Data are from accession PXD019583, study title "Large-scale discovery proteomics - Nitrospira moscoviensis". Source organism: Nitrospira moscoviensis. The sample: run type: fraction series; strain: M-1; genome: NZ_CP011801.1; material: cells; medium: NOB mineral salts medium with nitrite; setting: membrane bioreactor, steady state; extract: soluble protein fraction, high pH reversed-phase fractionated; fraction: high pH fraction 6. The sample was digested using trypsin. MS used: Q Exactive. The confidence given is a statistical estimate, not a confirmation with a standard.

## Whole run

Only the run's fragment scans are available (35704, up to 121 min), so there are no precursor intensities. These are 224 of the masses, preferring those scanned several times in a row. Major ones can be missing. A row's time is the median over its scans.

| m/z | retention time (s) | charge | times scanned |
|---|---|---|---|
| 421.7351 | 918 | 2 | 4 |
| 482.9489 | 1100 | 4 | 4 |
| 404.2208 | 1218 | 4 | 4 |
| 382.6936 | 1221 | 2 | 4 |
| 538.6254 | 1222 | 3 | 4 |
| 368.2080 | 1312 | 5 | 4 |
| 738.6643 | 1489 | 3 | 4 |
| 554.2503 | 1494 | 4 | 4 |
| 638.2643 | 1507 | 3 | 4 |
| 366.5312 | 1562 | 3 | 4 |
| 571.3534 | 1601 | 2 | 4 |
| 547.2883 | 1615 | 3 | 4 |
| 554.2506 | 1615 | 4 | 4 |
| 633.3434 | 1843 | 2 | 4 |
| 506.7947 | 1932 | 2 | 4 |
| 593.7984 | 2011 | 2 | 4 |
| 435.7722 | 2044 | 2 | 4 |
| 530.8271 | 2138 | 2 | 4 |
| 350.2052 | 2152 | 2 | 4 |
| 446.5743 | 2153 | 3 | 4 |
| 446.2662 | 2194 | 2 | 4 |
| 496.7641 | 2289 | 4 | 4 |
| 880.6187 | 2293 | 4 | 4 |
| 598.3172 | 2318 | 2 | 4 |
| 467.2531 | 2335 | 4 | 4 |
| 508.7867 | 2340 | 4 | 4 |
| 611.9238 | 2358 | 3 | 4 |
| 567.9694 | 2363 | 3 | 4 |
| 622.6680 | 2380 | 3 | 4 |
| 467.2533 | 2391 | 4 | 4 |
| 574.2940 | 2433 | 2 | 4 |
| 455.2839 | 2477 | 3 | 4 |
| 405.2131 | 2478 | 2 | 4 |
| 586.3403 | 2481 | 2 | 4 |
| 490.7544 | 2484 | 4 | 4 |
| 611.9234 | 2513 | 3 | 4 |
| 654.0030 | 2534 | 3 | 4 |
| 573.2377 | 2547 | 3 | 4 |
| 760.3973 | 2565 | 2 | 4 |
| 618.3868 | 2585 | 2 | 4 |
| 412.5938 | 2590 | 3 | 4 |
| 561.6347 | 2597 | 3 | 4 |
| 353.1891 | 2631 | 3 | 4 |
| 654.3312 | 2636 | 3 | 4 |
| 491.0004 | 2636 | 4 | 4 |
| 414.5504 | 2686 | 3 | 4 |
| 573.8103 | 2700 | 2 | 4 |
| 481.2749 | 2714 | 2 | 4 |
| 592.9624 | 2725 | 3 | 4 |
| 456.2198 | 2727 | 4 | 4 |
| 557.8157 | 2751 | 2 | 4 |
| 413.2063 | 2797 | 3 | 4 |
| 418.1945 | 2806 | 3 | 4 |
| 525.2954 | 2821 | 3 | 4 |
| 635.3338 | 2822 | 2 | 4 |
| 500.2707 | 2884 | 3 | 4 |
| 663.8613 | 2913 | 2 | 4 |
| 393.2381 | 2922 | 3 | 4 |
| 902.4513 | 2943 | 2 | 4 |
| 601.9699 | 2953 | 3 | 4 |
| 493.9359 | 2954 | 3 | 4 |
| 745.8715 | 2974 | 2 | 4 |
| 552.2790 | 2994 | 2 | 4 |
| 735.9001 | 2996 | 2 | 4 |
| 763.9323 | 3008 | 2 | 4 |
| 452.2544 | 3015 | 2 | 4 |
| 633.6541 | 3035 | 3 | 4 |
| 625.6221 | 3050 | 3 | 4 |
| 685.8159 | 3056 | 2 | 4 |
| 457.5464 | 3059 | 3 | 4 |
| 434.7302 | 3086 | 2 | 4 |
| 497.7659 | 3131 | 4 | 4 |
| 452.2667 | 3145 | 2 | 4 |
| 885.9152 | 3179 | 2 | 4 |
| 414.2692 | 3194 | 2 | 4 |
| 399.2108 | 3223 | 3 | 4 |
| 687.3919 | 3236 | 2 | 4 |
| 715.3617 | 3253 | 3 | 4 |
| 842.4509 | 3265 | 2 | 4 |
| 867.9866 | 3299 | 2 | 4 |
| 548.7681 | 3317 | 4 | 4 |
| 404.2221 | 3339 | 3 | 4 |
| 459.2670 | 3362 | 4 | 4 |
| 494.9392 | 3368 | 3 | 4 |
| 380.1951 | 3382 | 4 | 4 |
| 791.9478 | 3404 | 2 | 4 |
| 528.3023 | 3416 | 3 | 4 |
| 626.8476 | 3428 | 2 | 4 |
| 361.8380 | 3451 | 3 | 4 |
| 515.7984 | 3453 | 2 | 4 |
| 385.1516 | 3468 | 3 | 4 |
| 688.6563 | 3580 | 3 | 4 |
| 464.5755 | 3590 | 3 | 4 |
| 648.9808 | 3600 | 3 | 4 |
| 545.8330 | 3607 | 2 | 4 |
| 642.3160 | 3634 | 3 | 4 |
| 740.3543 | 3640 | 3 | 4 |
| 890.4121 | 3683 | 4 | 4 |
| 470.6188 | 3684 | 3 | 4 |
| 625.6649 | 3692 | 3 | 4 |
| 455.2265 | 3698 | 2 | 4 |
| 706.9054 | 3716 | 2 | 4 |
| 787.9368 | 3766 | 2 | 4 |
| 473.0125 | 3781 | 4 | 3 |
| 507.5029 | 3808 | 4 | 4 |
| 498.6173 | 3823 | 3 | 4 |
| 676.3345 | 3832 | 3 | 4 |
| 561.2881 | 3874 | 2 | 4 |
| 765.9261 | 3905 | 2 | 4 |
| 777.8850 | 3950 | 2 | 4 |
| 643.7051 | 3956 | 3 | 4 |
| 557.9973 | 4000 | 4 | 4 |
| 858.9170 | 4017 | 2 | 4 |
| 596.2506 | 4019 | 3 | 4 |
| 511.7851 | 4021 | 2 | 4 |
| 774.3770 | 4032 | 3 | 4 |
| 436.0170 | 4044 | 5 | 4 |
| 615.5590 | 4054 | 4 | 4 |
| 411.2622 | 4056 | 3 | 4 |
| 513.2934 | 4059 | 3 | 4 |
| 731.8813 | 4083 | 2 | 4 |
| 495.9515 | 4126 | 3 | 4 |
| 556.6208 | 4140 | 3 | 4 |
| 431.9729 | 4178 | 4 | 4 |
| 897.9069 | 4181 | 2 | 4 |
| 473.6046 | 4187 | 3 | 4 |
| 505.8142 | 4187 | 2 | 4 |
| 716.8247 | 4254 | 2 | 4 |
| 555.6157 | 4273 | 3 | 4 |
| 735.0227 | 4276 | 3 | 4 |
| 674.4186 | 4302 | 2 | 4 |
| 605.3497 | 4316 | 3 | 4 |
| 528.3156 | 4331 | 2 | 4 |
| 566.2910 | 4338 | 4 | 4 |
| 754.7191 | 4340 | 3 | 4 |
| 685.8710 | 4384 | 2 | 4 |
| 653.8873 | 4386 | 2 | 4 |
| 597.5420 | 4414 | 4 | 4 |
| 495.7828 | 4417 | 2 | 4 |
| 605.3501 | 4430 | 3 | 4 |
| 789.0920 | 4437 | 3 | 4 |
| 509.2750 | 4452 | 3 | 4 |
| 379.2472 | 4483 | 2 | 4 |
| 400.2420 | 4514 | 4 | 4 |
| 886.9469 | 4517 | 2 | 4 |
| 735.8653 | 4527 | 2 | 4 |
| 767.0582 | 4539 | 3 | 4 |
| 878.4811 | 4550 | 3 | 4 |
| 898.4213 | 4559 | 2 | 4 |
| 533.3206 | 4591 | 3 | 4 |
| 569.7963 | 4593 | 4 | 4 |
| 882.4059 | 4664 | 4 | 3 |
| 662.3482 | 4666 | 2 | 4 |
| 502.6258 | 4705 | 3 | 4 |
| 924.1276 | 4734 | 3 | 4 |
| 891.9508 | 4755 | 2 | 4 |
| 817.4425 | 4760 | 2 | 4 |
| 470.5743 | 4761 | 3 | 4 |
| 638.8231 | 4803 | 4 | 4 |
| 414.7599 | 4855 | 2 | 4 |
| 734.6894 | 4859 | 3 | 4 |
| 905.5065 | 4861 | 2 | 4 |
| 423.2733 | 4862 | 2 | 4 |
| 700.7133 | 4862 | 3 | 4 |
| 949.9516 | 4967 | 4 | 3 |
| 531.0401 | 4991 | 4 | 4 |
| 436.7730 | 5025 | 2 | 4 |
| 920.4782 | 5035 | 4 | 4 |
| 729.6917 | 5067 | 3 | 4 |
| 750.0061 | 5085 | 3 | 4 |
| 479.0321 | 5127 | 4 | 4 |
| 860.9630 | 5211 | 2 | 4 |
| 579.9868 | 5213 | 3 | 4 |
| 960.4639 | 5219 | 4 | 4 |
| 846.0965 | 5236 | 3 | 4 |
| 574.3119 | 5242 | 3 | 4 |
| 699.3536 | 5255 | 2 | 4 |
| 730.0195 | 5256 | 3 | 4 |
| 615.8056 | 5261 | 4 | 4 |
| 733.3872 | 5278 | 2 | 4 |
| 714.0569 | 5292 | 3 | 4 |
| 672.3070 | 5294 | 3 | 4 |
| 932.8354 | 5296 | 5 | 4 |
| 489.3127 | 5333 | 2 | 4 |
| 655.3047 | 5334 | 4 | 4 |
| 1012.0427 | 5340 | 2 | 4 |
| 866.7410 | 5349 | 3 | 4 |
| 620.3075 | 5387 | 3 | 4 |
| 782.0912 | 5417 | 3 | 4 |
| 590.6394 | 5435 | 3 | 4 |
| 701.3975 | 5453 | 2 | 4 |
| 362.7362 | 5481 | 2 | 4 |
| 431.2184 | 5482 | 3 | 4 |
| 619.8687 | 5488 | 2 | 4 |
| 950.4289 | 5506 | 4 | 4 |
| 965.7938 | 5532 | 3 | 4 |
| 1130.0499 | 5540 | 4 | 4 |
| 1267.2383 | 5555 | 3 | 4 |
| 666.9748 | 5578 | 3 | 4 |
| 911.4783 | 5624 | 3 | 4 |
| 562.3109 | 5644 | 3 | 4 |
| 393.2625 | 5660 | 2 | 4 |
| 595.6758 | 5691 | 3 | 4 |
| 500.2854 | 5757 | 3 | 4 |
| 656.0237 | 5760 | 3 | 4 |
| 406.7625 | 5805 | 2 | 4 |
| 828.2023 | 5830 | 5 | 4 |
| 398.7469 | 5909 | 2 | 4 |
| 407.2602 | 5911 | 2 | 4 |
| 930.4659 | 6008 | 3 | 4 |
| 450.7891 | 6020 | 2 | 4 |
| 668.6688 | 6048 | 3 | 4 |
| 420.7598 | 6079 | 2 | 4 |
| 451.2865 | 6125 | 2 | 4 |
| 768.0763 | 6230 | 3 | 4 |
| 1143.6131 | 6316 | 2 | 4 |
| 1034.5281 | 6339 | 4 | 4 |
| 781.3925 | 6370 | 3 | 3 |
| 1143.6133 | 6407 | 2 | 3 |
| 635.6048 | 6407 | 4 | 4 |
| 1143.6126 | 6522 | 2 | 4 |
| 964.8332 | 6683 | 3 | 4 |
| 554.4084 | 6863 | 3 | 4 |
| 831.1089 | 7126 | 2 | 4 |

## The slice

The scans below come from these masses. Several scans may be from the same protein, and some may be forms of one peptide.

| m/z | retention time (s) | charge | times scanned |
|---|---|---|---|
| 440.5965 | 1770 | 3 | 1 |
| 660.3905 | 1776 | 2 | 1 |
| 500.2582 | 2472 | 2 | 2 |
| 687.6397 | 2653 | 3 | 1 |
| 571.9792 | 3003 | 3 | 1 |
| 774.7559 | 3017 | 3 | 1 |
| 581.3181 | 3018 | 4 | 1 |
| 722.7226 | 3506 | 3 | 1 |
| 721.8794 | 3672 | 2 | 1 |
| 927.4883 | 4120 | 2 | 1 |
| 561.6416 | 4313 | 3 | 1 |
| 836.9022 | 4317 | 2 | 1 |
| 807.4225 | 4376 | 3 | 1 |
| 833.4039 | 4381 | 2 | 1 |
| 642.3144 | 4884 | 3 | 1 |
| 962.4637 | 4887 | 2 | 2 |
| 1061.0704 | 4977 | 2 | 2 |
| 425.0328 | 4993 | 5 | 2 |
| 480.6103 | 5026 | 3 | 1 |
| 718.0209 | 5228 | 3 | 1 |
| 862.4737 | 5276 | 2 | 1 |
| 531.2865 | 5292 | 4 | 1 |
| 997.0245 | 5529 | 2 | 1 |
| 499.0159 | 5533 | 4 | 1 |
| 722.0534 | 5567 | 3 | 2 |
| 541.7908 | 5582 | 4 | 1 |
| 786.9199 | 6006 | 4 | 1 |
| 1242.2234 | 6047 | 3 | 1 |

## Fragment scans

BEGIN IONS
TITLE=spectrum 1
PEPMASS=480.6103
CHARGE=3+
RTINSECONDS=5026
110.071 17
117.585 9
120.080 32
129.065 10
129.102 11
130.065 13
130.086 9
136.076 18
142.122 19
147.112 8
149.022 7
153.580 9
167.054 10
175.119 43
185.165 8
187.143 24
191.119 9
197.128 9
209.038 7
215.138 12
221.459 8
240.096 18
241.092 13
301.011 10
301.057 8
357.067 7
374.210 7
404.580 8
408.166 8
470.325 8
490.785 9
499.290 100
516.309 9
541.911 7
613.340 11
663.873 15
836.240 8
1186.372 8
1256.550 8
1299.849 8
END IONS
Fragment ions: y1 +R 175.119 | y4 +LID 516.309 | y8++ 499.290 | y10++ +LD 613.340 | y11++ +T 663.873 | b2 +LT 215.138 | y8-NH3++ 490.785 | b2-H2O 197.128 | a2 187.143
Proposed peptides:
1) LTLDPLRDLIDR 90%

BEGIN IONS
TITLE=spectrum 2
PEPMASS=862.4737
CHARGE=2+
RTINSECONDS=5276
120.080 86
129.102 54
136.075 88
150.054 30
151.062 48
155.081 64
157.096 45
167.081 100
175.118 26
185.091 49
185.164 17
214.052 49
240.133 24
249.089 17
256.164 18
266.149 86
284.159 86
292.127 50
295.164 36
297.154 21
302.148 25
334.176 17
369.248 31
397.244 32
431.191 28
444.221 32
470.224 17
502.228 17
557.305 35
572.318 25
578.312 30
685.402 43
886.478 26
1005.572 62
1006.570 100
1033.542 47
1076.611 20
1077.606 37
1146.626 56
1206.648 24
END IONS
Fragment ions: y2 +LY 295.164 | y5 +PSV 578.312 | b3 +GLY 334.176 | b9 886.478 | b10 +F 1033.542 | b11 +L 1146.626 | b4-H2O 444.221 | b5-H2O 572.318 | int PSV-H2O 266.149 | int PSV 284.159 | int PAGA 297.154 | int LPSV 397.244 | int PAGAFL 557.305 | F immonium 120.080 | Y immonium 136.075
Proposed peptides:
1) GLYQKPAGAFLPSVLY 90%

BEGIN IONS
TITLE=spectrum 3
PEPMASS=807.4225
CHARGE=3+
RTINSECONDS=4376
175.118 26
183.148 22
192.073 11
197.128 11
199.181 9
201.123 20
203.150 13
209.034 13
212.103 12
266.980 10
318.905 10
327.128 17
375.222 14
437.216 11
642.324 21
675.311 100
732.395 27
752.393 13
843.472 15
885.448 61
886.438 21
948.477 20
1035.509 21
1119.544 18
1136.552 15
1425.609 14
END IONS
Fragment ions: y6 675.311 | y8 +PI 885.448 | b8 948.477 | b9 +S 1035.509 | b10 +T 1136.552 | int VP 197.128 | int IS 201.123 | int PN 212.103 | int PND 327.128
Proposed peptides:
1) VVRDYVSESTISVVPIPNDAMK isolated at M+1 90%

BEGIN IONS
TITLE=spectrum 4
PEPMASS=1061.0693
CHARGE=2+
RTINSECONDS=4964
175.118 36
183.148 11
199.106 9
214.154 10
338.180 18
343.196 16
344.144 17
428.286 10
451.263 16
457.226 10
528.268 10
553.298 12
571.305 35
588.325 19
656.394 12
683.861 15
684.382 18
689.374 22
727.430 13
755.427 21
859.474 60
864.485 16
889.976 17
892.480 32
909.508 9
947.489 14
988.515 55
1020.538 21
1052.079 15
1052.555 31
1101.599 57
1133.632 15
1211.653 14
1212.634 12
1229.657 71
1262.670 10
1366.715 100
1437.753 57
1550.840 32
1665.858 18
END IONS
Fragment ions: y1 +R 175.118 | y2 +Y 338.180 | y3 +L 451.263 | y4 +H 588.325 | y5 +T 689.374 | y7 +GL 859.474 | y8 +E 988.515 | y9 +I 1101.599 | y10 +Q 1229.657 | y11 +H 1366.715 | y11++ 683.861 | y12 +A 1437.753 | y13 +L 1550.840 | y14 +D 1665.858 | y15++ +L 889.976 | y16++ +D 947.489 | b3 +KVD 343.196 | b5 +LD 571.305 | b7 +LA 755.427 | b8 +H 892.480 | b9 +Q 1020.538 | b10 +I 1133.632 | b11 +E 1262.670 | y10-H2O 1211.653 | y10-NH3 1212.634 | b5-H2O 553.298 | a7 727.430 | a8 864.485 | precursor-NH3++ 1052.555 | int DLD 344.144 | int DLDL 457.226
Proposed peptides:
1) KVDLDLAHQIEGLTHLYR 99%

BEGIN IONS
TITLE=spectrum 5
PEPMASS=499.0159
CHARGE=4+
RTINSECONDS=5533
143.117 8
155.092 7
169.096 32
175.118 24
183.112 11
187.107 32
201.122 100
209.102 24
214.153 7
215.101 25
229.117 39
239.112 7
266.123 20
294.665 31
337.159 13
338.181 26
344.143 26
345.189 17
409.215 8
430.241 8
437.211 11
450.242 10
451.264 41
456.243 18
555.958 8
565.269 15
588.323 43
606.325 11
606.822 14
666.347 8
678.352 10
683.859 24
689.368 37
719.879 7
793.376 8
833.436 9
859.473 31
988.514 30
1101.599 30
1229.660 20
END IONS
Against scan 4, this peptide measures about 128.09 Da lighter. Shared peaks include that scan's y3, y4, y5, y7, y8, y9, y10 and y11++. Shifted by that mass: scan 4's b3 to 215.101 (b2 here).
Fragment ions: y1 +R 175.118 | y2 +Y 338.181 | y3 +L 451.264 | y4 +H 588.323 | y4++ 294.665 | y5 +T 689.368 | y5++ 345.189 | y7 +GL 859.473 | y7++ 430.241 | y8 +E 988.514 | y9 +I 1101.599 | y10 +Q 1229.660 | y11++ +H 683.859 | y11+++ 456.243 | y14++ +DLA 833.436 | y14+++ 555.958 | b2 +VD 215.101 | y10-H2O++ 606.325 | y10-NH3++ 606.822 | a2 187.107 | int DL-CO 201.122 | int AH 209.102 | int DL 229.117 | int TH 239.112 | int HQ 266.123 | int AHQ 337.159 | int DLD 344.143 | int GLTH 409.215 | int DLAH 437.211 | int LAHQ 450.242
Proposed peptides:
1) VDLDLAHQIEGLTHLYR 99%

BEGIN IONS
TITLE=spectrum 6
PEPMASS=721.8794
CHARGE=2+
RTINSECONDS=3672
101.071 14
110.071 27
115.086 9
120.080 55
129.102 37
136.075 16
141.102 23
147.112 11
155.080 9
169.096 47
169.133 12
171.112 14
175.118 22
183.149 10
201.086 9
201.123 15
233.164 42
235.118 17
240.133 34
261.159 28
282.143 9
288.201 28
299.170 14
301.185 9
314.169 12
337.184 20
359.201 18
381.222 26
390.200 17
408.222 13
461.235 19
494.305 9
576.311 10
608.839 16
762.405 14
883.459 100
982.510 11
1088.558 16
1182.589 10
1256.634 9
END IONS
Fragment ions: y1 +R 175.118 | y3 +SP 359.201 | y8 883.459 | y9 +V 982.510 | y11 +EA 1182.589 | b2 +FL 261.159 | b3 +E 390.200 | b4 +A 461.235 | a2 233.164 | int LEA 314.169 | Q immonium 101.071 | F immonium 120.080
Proposed peptides:
1) FLEAVPLAQDSPR 99%

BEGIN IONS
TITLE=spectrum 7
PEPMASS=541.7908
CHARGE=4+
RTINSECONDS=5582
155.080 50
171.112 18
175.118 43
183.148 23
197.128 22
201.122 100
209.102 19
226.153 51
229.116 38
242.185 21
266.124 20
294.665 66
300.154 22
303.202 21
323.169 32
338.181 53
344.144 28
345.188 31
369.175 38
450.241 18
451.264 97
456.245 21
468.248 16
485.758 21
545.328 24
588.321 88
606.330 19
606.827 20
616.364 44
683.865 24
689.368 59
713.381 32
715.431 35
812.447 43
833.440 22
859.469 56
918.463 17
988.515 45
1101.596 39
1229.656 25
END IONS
Relative to scan 4, this peptide measures about 43.01 Da heavier. The peaks in common include scan 4's y3, y4, y5, y7, y8, y9, y10 and y11++.
Fragment ions: y1 +R 175.118 | y2 +Y 338.181 | y3 +L 451.264 | y4 +H 588.321 | y4++ 294.665 | y5 +T 689.368 | y5++ 345.188 | y7 +GL 859.469 | y8 +E 988.515 | y9 +I 1101.596 | y10 +Q 1229.656 | y11++ +H 683.865 | y11+++ 456.245 | y14++ +DLA 833.440 | b8++ 468.248 | y8-H2O++ 485.758 | y10-H2O++ 606.330 | b3-NH3 369.175 | b8-NH3 918.463 | int GL 171.112 | int DL-CO 201.122 | int AH 209.102 | int DL 229.116 | int HQ 266.124 | int DLA 300.154 | int DLD 344.144 | int LAHQ 450.241 | y10-H2O++ isotope 606.827
Proposed peptides:
1) (carb)-KVDLDLAHQIEGLTHLYR 85%

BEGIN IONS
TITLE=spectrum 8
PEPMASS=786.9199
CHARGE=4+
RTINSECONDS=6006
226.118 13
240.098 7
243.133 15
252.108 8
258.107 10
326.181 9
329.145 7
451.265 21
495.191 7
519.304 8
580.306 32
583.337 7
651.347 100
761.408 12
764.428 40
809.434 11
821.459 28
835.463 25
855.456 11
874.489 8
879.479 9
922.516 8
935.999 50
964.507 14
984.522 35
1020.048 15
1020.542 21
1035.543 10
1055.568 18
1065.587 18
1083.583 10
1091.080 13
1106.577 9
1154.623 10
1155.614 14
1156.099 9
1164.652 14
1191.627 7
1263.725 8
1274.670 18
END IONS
Fragment ions: y3 +YLR 451.265 | y4 +E 580.306 | y5 +A 651.347 | y5++ 326.181 | y6 +L 764.428 | y7 +A 835.463 | y8 +E 964.507 | y9 +A 1035.543 | y10 +A 1106.577 | y12 +PA 1274.670 | b2 +LE 243.133 | b7 855.456 | b9 +PL 1065.587 | b10 +V 1164.652 | b11 +V 1263.725 | b17++ 935.999 | b18++ +P 984.522 | b19++ +A 1020.048 | b20++ +A 1055.568 | b21++ +A 1091.080 | b22++ +E 1155.614 | int HN 252.108 | b19++ isotope 1020.542
Proposed peptides:
1) LEVIERDPLVVLDGAHNPAAAEALAEYLR 99%

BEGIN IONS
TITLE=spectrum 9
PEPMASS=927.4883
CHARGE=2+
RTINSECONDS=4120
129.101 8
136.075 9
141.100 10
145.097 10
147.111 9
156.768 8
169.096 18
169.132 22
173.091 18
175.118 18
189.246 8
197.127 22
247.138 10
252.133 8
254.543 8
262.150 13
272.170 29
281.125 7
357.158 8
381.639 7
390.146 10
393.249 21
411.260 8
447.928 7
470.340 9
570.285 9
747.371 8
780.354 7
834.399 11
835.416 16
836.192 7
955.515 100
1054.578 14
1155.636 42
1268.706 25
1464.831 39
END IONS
Fragment ions: y1 +R 175.118 | y2 +S 262.150 | y9 955.515 | y10 +V 1054.578 | y11 +T 1155.636 | y12 +L 1268.706 | y14 +PV 1464.831 | b2 +TA 173.091 | b4 +GC(cam) 390.146 | y5-NH3 570.285 | a2 145.097 | int AP-CO 141.100 | int AP 169.096 | int PV-CO 169.132 | int PV 197.127 | int C(cam)PV 357.158 | int PVLT 411.260
Proposed peptides:
1) TAGC(cam)PVLTVPLSAPVESR 90%

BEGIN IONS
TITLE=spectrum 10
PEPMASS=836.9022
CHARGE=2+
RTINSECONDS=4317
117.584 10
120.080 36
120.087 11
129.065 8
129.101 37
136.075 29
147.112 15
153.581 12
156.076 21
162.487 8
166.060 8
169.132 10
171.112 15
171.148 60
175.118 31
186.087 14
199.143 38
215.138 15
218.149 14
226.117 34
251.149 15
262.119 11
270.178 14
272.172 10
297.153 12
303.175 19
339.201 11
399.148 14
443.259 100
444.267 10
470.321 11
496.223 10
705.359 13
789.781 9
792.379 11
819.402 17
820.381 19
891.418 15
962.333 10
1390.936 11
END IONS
Fragment ions: y1 +K 147.112 | y2 +A 218.149 | y4 +PQ 443.259 | y6 +FD 705.359 | y7 +D 820.381 | y8 +A 891.418 | b2 +VV 199.143 | b3 +A 270.178 | y1-H2O 129.101 | b4-H2O 339.201 | a2 171.148 | int VA 171.112 | int PQ 226.117 | int FN 262.119 | int PQA 297.153 | F immonium 120.080 | Y immonium 136.075
Proposed peptides:
1) VVASFNYADFDPQAK isolated at M+1 99%

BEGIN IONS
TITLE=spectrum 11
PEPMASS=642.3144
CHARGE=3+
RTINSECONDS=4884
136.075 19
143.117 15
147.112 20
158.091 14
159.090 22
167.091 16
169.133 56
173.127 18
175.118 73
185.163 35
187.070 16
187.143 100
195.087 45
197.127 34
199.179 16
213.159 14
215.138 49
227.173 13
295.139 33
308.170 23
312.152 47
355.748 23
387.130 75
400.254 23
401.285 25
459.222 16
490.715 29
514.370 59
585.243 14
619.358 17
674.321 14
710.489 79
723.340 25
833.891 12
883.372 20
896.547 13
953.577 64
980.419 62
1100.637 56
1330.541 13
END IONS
Fragment ions: y1 +R 175.118 | y6 723.340 | y7 +C(cam) 883.372 | y8 +P 980.419 | y8++ 490.715 | b2 +TI 215.138 | y1-NH3 158.091 | b2-H2O 197.127 | a2 187.143 | int PVD 312.152 | int PVDF 459.222
Proposed peptides:
1) TILAPVDFSPC(cam)SNEAFR isolated at M+1 90%

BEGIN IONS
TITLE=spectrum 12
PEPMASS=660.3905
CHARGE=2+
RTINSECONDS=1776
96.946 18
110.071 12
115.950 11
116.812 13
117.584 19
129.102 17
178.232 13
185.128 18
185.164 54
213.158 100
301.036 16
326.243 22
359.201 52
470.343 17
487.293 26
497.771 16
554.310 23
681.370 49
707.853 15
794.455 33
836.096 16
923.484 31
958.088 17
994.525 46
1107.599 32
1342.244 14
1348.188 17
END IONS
Fragment ions: y3 +PSR 359.201 | y4 +K 487.293 | y6 +GH 681.370 | y7 +L 794.455 | y8 +E 923.484 | y9 +A 994.525 | y9++ 497.771 | y10 +L 1107.599 | y10++ 554.310 | b2 +VL 213.158 | b3 +L 326.243 | a2 185.164 | int LA 185.128 | H immonium 110.071
Proposed peptides:
1) VLLAELGHKPSR 99%

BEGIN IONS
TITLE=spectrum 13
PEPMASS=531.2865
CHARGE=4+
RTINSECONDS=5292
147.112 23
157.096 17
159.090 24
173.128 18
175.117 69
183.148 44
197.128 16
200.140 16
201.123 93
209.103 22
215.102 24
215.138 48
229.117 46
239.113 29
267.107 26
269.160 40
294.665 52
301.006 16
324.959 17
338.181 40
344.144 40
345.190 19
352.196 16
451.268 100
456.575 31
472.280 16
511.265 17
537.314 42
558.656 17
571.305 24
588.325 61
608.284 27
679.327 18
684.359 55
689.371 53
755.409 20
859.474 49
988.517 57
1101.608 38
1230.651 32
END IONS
Against scan 4, this peptide measures about 0.99 Da heavier. The peaks in common include scan 4's y1, y2, y3, y4, y5, y7, y8 and y9. Moved by the same mass, divided by the ion's charge: scan 4's y10 to 1230.651, y11++ to 684.359.
Fragment ions: y1 +R 175.117 | y2 +Y 338.181 | y3 +L 451.268 | y4 +H 588.325 | y4++ 294.665 | y5 +T 689.371 | y5++ 345.190 | y7 +GL 859.474 | y8 +E 988.517 | y9 +I 1101.608 | y10 +Q(deam) 1230.651 | y11++ +H 684.359 | y11+++ 456.575 | b5 571.305 | b9++ 511.265 | int LT-H2O 197.128 | int DL-CO 201.123 | int AH 209.103 | int VD 215.102 | int LT 215.138 | int DL 229.117 | int TH 239.113 | int HQ(deam) 267.107 | int DLD 344.144 | int LTH 352.196
Proposed peptides:
1) KVDLDLAHQ(deam)IEGLTHLYR 95%

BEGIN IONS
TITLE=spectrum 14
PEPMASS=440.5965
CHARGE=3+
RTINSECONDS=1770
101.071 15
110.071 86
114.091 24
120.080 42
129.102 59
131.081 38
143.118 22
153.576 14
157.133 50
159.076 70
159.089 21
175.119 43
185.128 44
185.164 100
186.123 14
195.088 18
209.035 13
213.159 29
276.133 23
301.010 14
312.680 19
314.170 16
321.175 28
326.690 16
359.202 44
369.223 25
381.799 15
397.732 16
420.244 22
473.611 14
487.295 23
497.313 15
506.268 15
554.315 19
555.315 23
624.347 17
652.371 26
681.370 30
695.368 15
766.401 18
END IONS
Same neutral mass as scan 12, in a different charge state and at about the same time. Recurring here: that scan's b2, y3, y4, y6 and y10++.
Fragment ions: y1 +R 175.119 | y3 +PS 359.202 | y4 +K 487.295 | y5 +H 624.347 | y5++ 312.680 | y6 +G 681.370 | y7++ +L 397.732 | y10++ +LAE 554.315 | b2 +VL 213.159 | a2 185.164 | int LAE 314.170 | H immonium 110.071
Proposed peptides:
1) VLLAELGHKPSR 99%
Likely also present: IAFQVSSK, 2+, precursor 440.25. Ions: b2 185.128 | y3 321.175 | y4 420.244 | y6 695.368 | y7 766.401

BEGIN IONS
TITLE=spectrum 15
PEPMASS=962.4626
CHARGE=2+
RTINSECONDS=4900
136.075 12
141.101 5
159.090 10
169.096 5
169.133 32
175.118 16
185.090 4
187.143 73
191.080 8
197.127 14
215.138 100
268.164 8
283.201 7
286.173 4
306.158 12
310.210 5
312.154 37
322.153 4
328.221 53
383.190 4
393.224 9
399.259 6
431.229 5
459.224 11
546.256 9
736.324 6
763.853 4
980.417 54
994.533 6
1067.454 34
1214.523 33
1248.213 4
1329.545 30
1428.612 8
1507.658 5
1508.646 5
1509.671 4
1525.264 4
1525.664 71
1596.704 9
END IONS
Fragment ions: y1 +R 175.118 | y3 +AF 393.224 | y8 980.417 | y9 +S 1067.454 | y10 +F 1214.523 | y11 +D 1329.545 | y12 +V 1428.612 | y13 +P 1525.664 | y14 +A 1596.704 | b2 +TI 215.138 | b3 +L 328.221 | b4 +A 399.259 | y13-H2O 1507.658 | y13-NH3 1508.646 | b2-H2O 197.127 | b3-H2O 310.210 | a2 187.143 | int AP-CO 141.101 | int AP 169.096 | int SP 185.090 | int APV 268.164 | int PVD 312.154 | int APVD 383.190 | int PVDF 459.224 | int PVDFS 546.256
Proposed peptides:
1) TILAPVDFSPC(cam)SNEAFR 99%

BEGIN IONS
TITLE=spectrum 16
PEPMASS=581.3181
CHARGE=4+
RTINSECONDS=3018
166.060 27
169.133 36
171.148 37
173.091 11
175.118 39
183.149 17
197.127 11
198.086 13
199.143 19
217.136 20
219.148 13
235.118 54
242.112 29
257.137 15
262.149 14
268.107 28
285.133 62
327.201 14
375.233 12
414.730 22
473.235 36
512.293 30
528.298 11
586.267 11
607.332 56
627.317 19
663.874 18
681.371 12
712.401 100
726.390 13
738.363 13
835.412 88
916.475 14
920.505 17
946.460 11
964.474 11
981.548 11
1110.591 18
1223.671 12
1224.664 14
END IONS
Fragment ions: y1 +R 175.118 | y9++ 528.298 | y11++ +SA 607.332 | y12++ +L 663.874 | y13++ +P 712.401 | b2 +TA 173.091 | b6 586.267
Proposed peptides:
1) TAGC(cam)PVLTVPLSAPVESRPSKR 90%

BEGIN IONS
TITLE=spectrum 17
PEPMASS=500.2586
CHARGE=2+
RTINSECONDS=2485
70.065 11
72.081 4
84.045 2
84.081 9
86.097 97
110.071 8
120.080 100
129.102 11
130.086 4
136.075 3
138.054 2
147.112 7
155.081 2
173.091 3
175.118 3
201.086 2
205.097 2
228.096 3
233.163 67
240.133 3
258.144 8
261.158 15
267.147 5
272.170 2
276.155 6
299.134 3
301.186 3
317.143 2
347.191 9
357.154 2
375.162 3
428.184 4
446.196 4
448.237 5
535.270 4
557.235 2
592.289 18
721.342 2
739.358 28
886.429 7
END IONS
Fragment ions: y1 +K 147.112 | y2 +E 276.155 | y3 +A 347.191 | y4 +T 448.237 | y5 +S 535.270 | y6 +G 592.289 | y7 +F 739.358 | y8 +F 886.429 | b2 +LF 261.158 | y1-H2O 129.102 | y1-NH3 130.086 | y2-H2O 258.144 | y7-H2O 721.342 | a2 233.163 | int TA-H2O 155.081 | int TA 173.091 | int AE 201.086 | int FG 205.097 | int GSTA 317.143 | E-H2O immonium 84.045 | K-NH3 immonium 84.081 | L/I immonium 86.097 | F immonium 120.080
Proposed peptides:
1) LFFGSTAEK 99%

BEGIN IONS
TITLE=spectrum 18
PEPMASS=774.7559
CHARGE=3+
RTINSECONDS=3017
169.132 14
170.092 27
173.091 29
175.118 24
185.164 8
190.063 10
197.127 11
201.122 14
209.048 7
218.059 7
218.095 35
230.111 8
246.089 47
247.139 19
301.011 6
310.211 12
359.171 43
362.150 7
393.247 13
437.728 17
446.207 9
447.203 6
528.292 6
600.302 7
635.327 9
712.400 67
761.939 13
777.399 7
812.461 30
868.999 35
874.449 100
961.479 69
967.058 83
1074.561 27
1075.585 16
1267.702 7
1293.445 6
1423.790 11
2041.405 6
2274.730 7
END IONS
Same neutral mass as scan 16, at another charge and at about the same time. The peaks in common include that scan's b2, y1, y9++ and y13++.
Fragment ions: y1 +R 175.118 | y9++ 528.292 | y13 1423.790 | y13++ 712.400 | y14++ +V 761.939 | y15++ +T 812.461 | y16++ +L 868.999 | y18++ +PV 967.058 | y20++ +GC(cam) 1075.585 | b2 +TA 173.091 | b3 +G 230.111 | b21++ 1074.561 | int PVL 310.211
Proposed peptides:
1) TAGC(cam)PVLTVPLSAPVESRPSKR 90%

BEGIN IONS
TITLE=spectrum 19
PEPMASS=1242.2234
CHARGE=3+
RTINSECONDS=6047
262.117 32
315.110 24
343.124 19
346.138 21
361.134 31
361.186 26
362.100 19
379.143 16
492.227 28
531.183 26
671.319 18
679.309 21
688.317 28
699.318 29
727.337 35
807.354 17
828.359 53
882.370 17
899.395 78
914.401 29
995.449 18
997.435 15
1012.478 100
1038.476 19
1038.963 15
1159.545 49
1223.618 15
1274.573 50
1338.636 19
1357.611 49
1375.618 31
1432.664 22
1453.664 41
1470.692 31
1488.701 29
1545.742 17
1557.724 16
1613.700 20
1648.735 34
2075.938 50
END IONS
Fragment ions: y4 379.143 | y5 +L 492.227 | y13 1432.664 | y14 +I 1545.742 | y19 2075.938 | b2 +NF 262.117 | b3 +V 361.186 | b6 +SNH 699.318 | b7 +E 828.359 | b8 +A 899.395 | b9 +L 1012.478 | b10 +F 1159.545 | b11 +D 1274.573 | b12 +T 1375.618 | b12++ 688.317 | b13 +I 1488.701 | b14 +C(cam) 1648.735 | y4-H2O 361.134 | b8-NH3 882.370 | b9-NH3 995.449 | b12-H2O 1357.611 | b12-H2O++ 679.309 | b13-H2O 1470.692 | a6 671.319 | int C(cam)PG 315.110 | int DDM 362.100 | int PGC(cam)TD 531.183
Proposed peptides:
1) NFVSNHEALFDTIC(cam)PGC(cam)TDINRPLVDDMLGSSE isolated at M+1 90%

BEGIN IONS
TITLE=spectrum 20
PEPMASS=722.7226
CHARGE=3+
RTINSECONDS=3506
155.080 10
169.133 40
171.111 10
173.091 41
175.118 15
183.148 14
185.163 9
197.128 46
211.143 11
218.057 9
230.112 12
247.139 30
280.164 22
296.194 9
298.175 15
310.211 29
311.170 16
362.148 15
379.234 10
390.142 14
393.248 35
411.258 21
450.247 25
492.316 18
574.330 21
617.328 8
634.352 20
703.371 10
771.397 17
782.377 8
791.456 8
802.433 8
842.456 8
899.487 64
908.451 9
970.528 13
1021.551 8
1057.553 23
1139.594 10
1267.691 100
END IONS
Compared with scan 16, the neutral mass is about 156.10 Da lighter. The peaks in common include scan 16's b2. Moved by the same mass, divided by the ion's charge: scan 16's y9++ to 450.247 (y8++ here), y13++ to 634.352 (y12++ here).
Fragment ions: y5 574.330 | y6 +E 703.371 | y7 +V 802.433 | y8 +P 899.487 | y8++ 450.247 | y9 +A 970.528 | y10 +S 1057.553 | y12 +PL 1267.691 | y12++ 634.352 | b2 +TA 173.091 | b3 +G 230.112 | b4 +C(cam) 390.142 | b2-H2O 155.080 | b8-H2O 782.377 | a4 362.148 | int PV-CO 169.133 | int PL-CO 183.148 | int PV 197.128 | int PL 211.143 | int GC(cam) 218.057 | int TVP-H2O 280.164 | int TVP 298.175 | int PVL 310.211 | int PVLT 411.258
Proposed peptides:
1) TAGC(cam)PVLTVPLSAPVESRPSK 99%

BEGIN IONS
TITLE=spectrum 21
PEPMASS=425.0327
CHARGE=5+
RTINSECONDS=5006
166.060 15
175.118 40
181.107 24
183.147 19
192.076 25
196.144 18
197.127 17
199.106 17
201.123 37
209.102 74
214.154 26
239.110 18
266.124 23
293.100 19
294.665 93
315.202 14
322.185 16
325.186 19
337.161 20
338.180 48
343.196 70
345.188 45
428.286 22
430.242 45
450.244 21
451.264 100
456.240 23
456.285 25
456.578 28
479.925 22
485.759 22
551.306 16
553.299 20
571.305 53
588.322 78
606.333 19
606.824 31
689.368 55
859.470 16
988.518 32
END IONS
The same neutral mass as scan 4, in a different charge state. The peaks in common include that scan's b5, y1, y2, y3, y4, y5, y7 and y8.
Fragment ions: y1 +R 175.118 | y2 +Y 338.180 | y3 +L 451.264 | y4 +H 588.322 | y4++ 294.665 | y5 +T 689.368 | y5++ 345.188 | y7 +GL 859.470 | y7++ 430.242 | y8 +E 988.518 | y9++ +I 551.306 | y11+++ +HQ 456.240 | y12+++ +A 479.925 | b3 +KVD 343.196 | b4 +L 456.285 | b5 +D 571.305 | y8-H2O++ 485.759 | y10-H2O++ 606.333 | y10-NH3++ 606.824 | b3-H2O 325.186 | b5-H2O 553.299 | a3 315.202 | a4 428.286 | int AH-CO 181.107 | int AH 209.102 | int TH 239.110 | int HQ 266.124 | int LAH 322.185 | int AHQ 337.161 | int LAHQ 450.244 | y11+++ isotope 456.578
Proposed peptides:
1) KVDLDLAHQIEGLTHLYR 99%

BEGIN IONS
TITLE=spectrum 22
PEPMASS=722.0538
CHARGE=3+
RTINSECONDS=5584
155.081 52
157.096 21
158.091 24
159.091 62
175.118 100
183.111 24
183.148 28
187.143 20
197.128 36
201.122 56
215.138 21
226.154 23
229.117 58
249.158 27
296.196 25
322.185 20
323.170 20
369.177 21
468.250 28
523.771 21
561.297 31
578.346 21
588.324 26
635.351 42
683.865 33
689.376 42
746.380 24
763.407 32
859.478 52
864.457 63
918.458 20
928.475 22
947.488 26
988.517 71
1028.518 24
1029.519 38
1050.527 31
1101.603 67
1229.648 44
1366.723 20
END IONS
The same neutral mass as scan 7, in a different charge state and at about the same time. Shared peaks include that scan's y1, y4, y5, y7, y8, y9, y10 and y11++.
Fragment ions: y1 +R 175.118 | y4 +HLY 588.324 | y5 +T 689.376 | y7 +GL 859.478 | y8 +E 988.517 | y9 +I 1101.603 | y10 +Q 1229.648 | y11 +H 1366.723 | y11++ 683.865 | y16++ 947.488 | b8++ 468.250 | y1-NH3 158.091 | b3-NH3 369.177 | b8-NH3 918.458 | b9-NH3++ 523.771 | int LT-CO 187.143 | int LT-H2O 197.128 | int DL-CO 201.122 | int LT 215.138 | int DL 229.117 | int LAH 322.185
Proposed peptides:
1) (carb)-KVDLDLAHQIEGLTHLYR 90%

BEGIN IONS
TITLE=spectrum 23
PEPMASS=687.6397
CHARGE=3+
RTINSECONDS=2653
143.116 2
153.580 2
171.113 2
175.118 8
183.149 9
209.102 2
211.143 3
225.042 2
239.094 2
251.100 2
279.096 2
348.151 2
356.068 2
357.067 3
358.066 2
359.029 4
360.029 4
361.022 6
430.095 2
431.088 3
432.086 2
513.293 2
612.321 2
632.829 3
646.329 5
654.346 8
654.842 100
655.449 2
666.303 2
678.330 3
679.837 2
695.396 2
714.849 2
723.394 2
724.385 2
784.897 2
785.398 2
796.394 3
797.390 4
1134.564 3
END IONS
Fragment ions: none made
Proposed peptides: no reliable match

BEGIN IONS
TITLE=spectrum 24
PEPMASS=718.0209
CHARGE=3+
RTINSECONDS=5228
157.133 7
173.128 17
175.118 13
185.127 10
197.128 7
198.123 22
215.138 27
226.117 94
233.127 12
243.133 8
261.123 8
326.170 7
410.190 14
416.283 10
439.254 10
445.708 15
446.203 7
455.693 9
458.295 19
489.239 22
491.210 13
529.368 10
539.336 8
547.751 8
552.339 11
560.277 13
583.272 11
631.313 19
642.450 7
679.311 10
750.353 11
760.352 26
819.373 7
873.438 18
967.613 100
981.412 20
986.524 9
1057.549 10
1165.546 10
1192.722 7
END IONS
Fragment ions: y1 +R 175.118 | y4 +GQE 489.239 | y5 +A 560.277 | y6 +A 631.313 | y7 +E 760.352 | y8 +L 873.438 | y9 +L 986.524 | y10 +A 1057.549 | b6 679.311 | b7 +A 750.353 | b8++ +C(cam) 455.693 | b9 +A 981.412 | b9++ 491.210 | b10++ +L 547.751 | b11 +A 1165.546 | b11++ 583.272
Proposed peptides:
1) HQLDNAAC(cam)ALALLEAAGQER isolated at M+1 99%

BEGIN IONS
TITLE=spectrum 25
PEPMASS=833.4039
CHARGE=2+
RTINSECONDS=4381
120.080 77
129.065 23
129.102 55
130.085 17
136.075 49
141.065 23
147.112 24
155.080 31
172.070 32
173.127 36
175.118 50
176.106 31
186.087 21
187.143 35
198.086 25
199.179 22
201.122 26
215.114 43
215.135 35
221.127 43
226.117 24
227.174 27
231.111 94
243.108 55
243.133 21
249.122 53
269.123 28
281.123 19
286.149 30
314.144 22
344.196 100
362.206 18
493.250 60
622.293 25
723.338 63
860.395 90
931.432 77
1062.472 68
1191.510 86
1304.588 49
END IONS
Fragment ions: y1 +R 175.118 | y4 +GFN 493.250 | y5 +E 622.293 | y6 +T 723.338 | y7 +H 860.395 | y8 +A 931.432 | y9 +M 1062.472 | y10 +E 1191.510 | y11 +L 1304.588 | b2 +FT 249.122 | b3 +L 362.206 | b2-H2O 231.111 | b3-H2O 344.196 | a2 221.127 | int LL-CO 199.179 | int LL 227.174 | int LE 243.133 | F immonium 120.080
Proposed peptides:
1) FTLLEMAHTEGFNR 99%

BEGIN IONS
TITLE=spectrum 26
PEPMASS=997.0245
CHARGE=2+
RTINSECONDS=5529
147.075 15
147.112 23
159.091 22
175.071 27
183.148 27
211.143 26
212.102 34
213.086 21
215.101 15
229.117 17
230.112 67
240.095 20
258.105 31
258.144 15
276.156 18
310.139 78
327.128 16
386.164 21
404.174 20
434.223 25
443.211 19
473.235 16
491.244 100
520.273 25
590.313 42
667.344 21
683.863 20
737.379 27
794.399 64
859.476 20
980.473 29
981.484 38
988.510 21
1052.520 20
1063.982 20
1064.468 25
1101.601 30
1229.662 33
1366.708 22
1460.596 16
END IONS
The same neutral mass as scan 5, at another charge and at about the same time. Recurring here: scan 5's b2, y7, y8, y9, y10 and y11++.
Fragment ions: y7 859.476 | y8 +E 988.510 | y9 +I 1101.601 | y10 +Q 1229.662 | y11 +H 1366.708 | y11++ 683.863 | b2 +VD 215.101 | b4 +LD 443.211
Proposed peptides:
1) VDLDLAHQIEGLTHLYR 90%

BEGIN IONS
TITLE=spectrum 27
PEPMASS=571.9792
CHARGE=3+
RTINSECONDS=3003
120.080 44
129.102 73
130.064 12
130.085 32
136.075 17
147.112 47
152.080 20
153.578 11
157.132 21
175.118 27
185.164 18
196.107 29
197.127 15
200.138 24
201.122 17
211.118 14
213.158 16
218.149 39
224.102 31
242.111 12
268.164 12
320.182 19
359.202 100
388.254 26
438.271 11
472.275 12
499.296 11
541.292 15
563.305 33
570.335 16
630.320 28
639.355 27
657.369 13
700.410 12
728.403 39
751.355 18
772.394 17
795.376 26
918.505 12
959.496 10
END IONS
Fragment ions: y1 +R 175.118 | y3 +PS 359.202 | y6 +GVD 630.320 | y8 +AA 772.394 | b5 499.296 | b6 +A 570.335 | b7 +S 657.369 | b8 +A 728.403 | b2-NH3 211.118 | b7-H2O 639.355 | b7-H2O++ 320.182 | a8 700.410
Proposed peptides:
1) RATAVASALTAAGVDPSR 90%

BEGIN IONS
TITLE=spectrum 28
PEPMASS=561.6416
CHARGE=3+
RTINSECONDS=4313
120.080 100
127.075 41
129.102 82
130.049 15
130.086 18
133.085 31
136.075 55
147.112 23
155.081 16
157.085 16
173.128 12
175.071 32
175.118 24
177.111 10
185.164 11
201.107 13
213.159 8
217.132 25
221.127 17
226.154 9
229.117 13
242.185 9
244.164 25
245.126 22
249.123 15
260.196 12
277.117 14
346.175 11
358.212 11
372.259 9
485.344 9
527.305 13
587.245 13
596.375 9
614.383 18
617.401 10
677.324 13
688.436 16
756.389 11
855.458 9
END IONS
Fragment ions: y1 +K 147.112 | y2 +L 260.196 | y5 +PFI 617.401 | y6 +A 688.436 | y1-H2O 129.102 | y1-NH3 130.086 | y2-H2O 242.185 | b5-H2O 587.245 | int PFI 358.212 | F immonium 120.080 | Y immonium 136.075
Proposed peptides:
1) QAFEEVYKAPFILK 90%

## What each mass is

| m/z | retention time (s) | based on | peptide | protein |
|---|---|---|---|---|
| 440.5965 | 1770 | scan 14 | VLLAELGHKPSR | Putative Proteasome, alpha subunit (A0A0K2G8P9) |
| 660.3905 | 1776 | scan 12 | VLLAELGHKPSR | Putative Proteasome, alpha subunit (A0A0K2G8P9) |
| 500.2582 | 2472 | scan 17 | LFFGSTAEK | Putative Universal stress protein (A0A0K2GH90) |
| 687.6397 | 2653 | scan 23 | unlabelled | - |
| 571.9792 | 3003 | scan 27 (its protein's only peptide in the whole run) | RATAVASALTAAGVDPSR | yiaD (rests on one peptide) |
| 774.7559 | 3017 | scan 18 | TAGC(cam)PVLTVPLSAPVESRPSKR | Putative Universal stress protein (A0A0K2GH90) |
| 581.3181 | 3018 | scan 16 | TAGC(cam)PVLTVPLSAPVESRPSKR | Putative Universal stress protein (A0A0K2GH90) |
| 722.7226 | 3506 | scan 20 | TAGC(cam)PVLTVPLSAPVESRPSK | Putative Universal stress protein (A0A0K2GH90) |
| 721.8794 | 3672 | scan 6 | FLEAVPLAQDSPR | histidine kinase (A0A0K2GI41) |
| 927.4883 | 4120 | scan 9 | TAGC(cam)PVLTVPLSAPVESR | Putative Universal stress protein (A0A0K2GH90) |
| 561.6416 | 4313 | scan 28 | QAFEEVYKAPFILK | Putative Proteasome, alpha subunit (A0A0K2G8P9) |
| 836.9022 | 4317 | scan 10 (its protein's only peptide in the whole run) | VVASFNYADFDPQAK isolated at M+1 | Uncharacterized protein (A0A0K2GDL8) (rests on one peptide) |
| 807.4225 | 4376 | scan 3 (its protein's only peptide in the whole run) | VVRDYVSESTISVVPIPNDAMK isolated at M+1 | rny (rests on one peptide) |
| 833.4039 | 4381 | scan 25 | FTLLEMAHTEGFNR | Putative Proteasome, alpha subunit (A0A0K2G8P9) |
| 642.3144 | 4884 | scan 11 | TILAPVDFSPC(cam)SNEAFR isolated at M+1 | Putative Universal stress protein (A0A0K2GH90) |
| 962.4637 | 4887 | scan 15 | TILAPVDFSPC(cam)SNEAFR | Putative Universal stress protein (A0A0K2GH90) |
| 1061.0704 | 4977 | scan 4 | KVDLDLAHQIEGLTHLYR | DUF3209 domain-containing protein (A0A0K2GAP3) |
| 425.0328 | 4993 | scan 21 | KVDLDLAHQIEGLTHLYR | DUF3209 domain-containing protein (A0A0K2GAP3) |
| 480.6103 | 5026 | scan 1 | LTLDPLRDLIDR | VWFA domain-containing protein (A0A0K2GIM2) |
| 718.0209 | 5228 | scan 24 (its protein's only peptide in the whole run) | HQLDNAAC(cam)ALALLEAAGQER isolated at M+1 | folC (rests on one peptide) |
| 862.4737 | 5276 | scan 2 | GLYQKPAGAFLPSVLY | N-acetyltransferase domain-containing protein (A0A0K2GBQ2) |
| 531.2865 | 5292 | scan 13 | KVDLDLAHQ(deam)IEGLTHLYR | DUF3209 domain-containing protein (A0A0K2GAP3) |
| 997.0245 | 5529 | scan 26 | VDLDLAHQIEGLTHLYR | DUF3209 domain-containing protein (A0A0K2GAP3) |
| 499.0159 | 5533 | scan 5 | VDLDLAHQIEGLTHLYR | DUF3209 domain-containing protein (A0A0K2GAP3) |
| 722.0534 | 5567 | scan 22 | (carb)-KVDLDLAHQIEGLTHLYR | DUF3209 domain-containing protein (A0A0K2GAP3) |
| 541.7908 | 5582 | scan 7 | (carb)-KVDLDLAHQIEGLTHLYR | DUF3209 domain-containing protein (A0A0K2GAP3) |
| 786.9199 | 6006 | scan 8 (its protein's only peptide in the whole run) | LEVIERDPLVVLDGAHNPAAAEALAEYLR | folC (rests on one peptide) |
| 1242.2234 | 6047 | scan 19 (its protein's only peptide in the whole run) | NFVSNHEALFDTIC(cam)PGC(cam)TDINRPLVDDMLGSSE isolated at M+1 | Uncharacterized protein (A0A0K2GCY7) (rests on one peptide) |

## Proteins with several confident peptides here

- Scans 4, 5, 7, 13, 21, 22 and 26: 2 peptides of DUF3209 domain-containing protein (NITMOv2_1591, A0A0K2GAP3). These scans cover residues 91-108 of its 124 residues.
- Scans 8 and 24: 2 peptides of Dihydrofolate synthase/folylpolyglutamate synthase (folC, A0A0K2GAG2). These scans cover residues 252-271 and 292-320 of its 433 residues.
- Scans 9, 11, 15, 16, 17, 18 and 20: 5 peptides of Putative Universal stress protein (NITMOv2_3830, A0A0K2GH90). These scans cover residues 10-26, 134-142 and 146-167 of its 169 residues.
- Scans 12, 14, 25 and 28: 3 peptides of Putative Proteasome, alpha subunit (NITMOv2_0804, A0A0K2G8P9). These scans cover residues 73-86 and 107-132 of its 272 residues.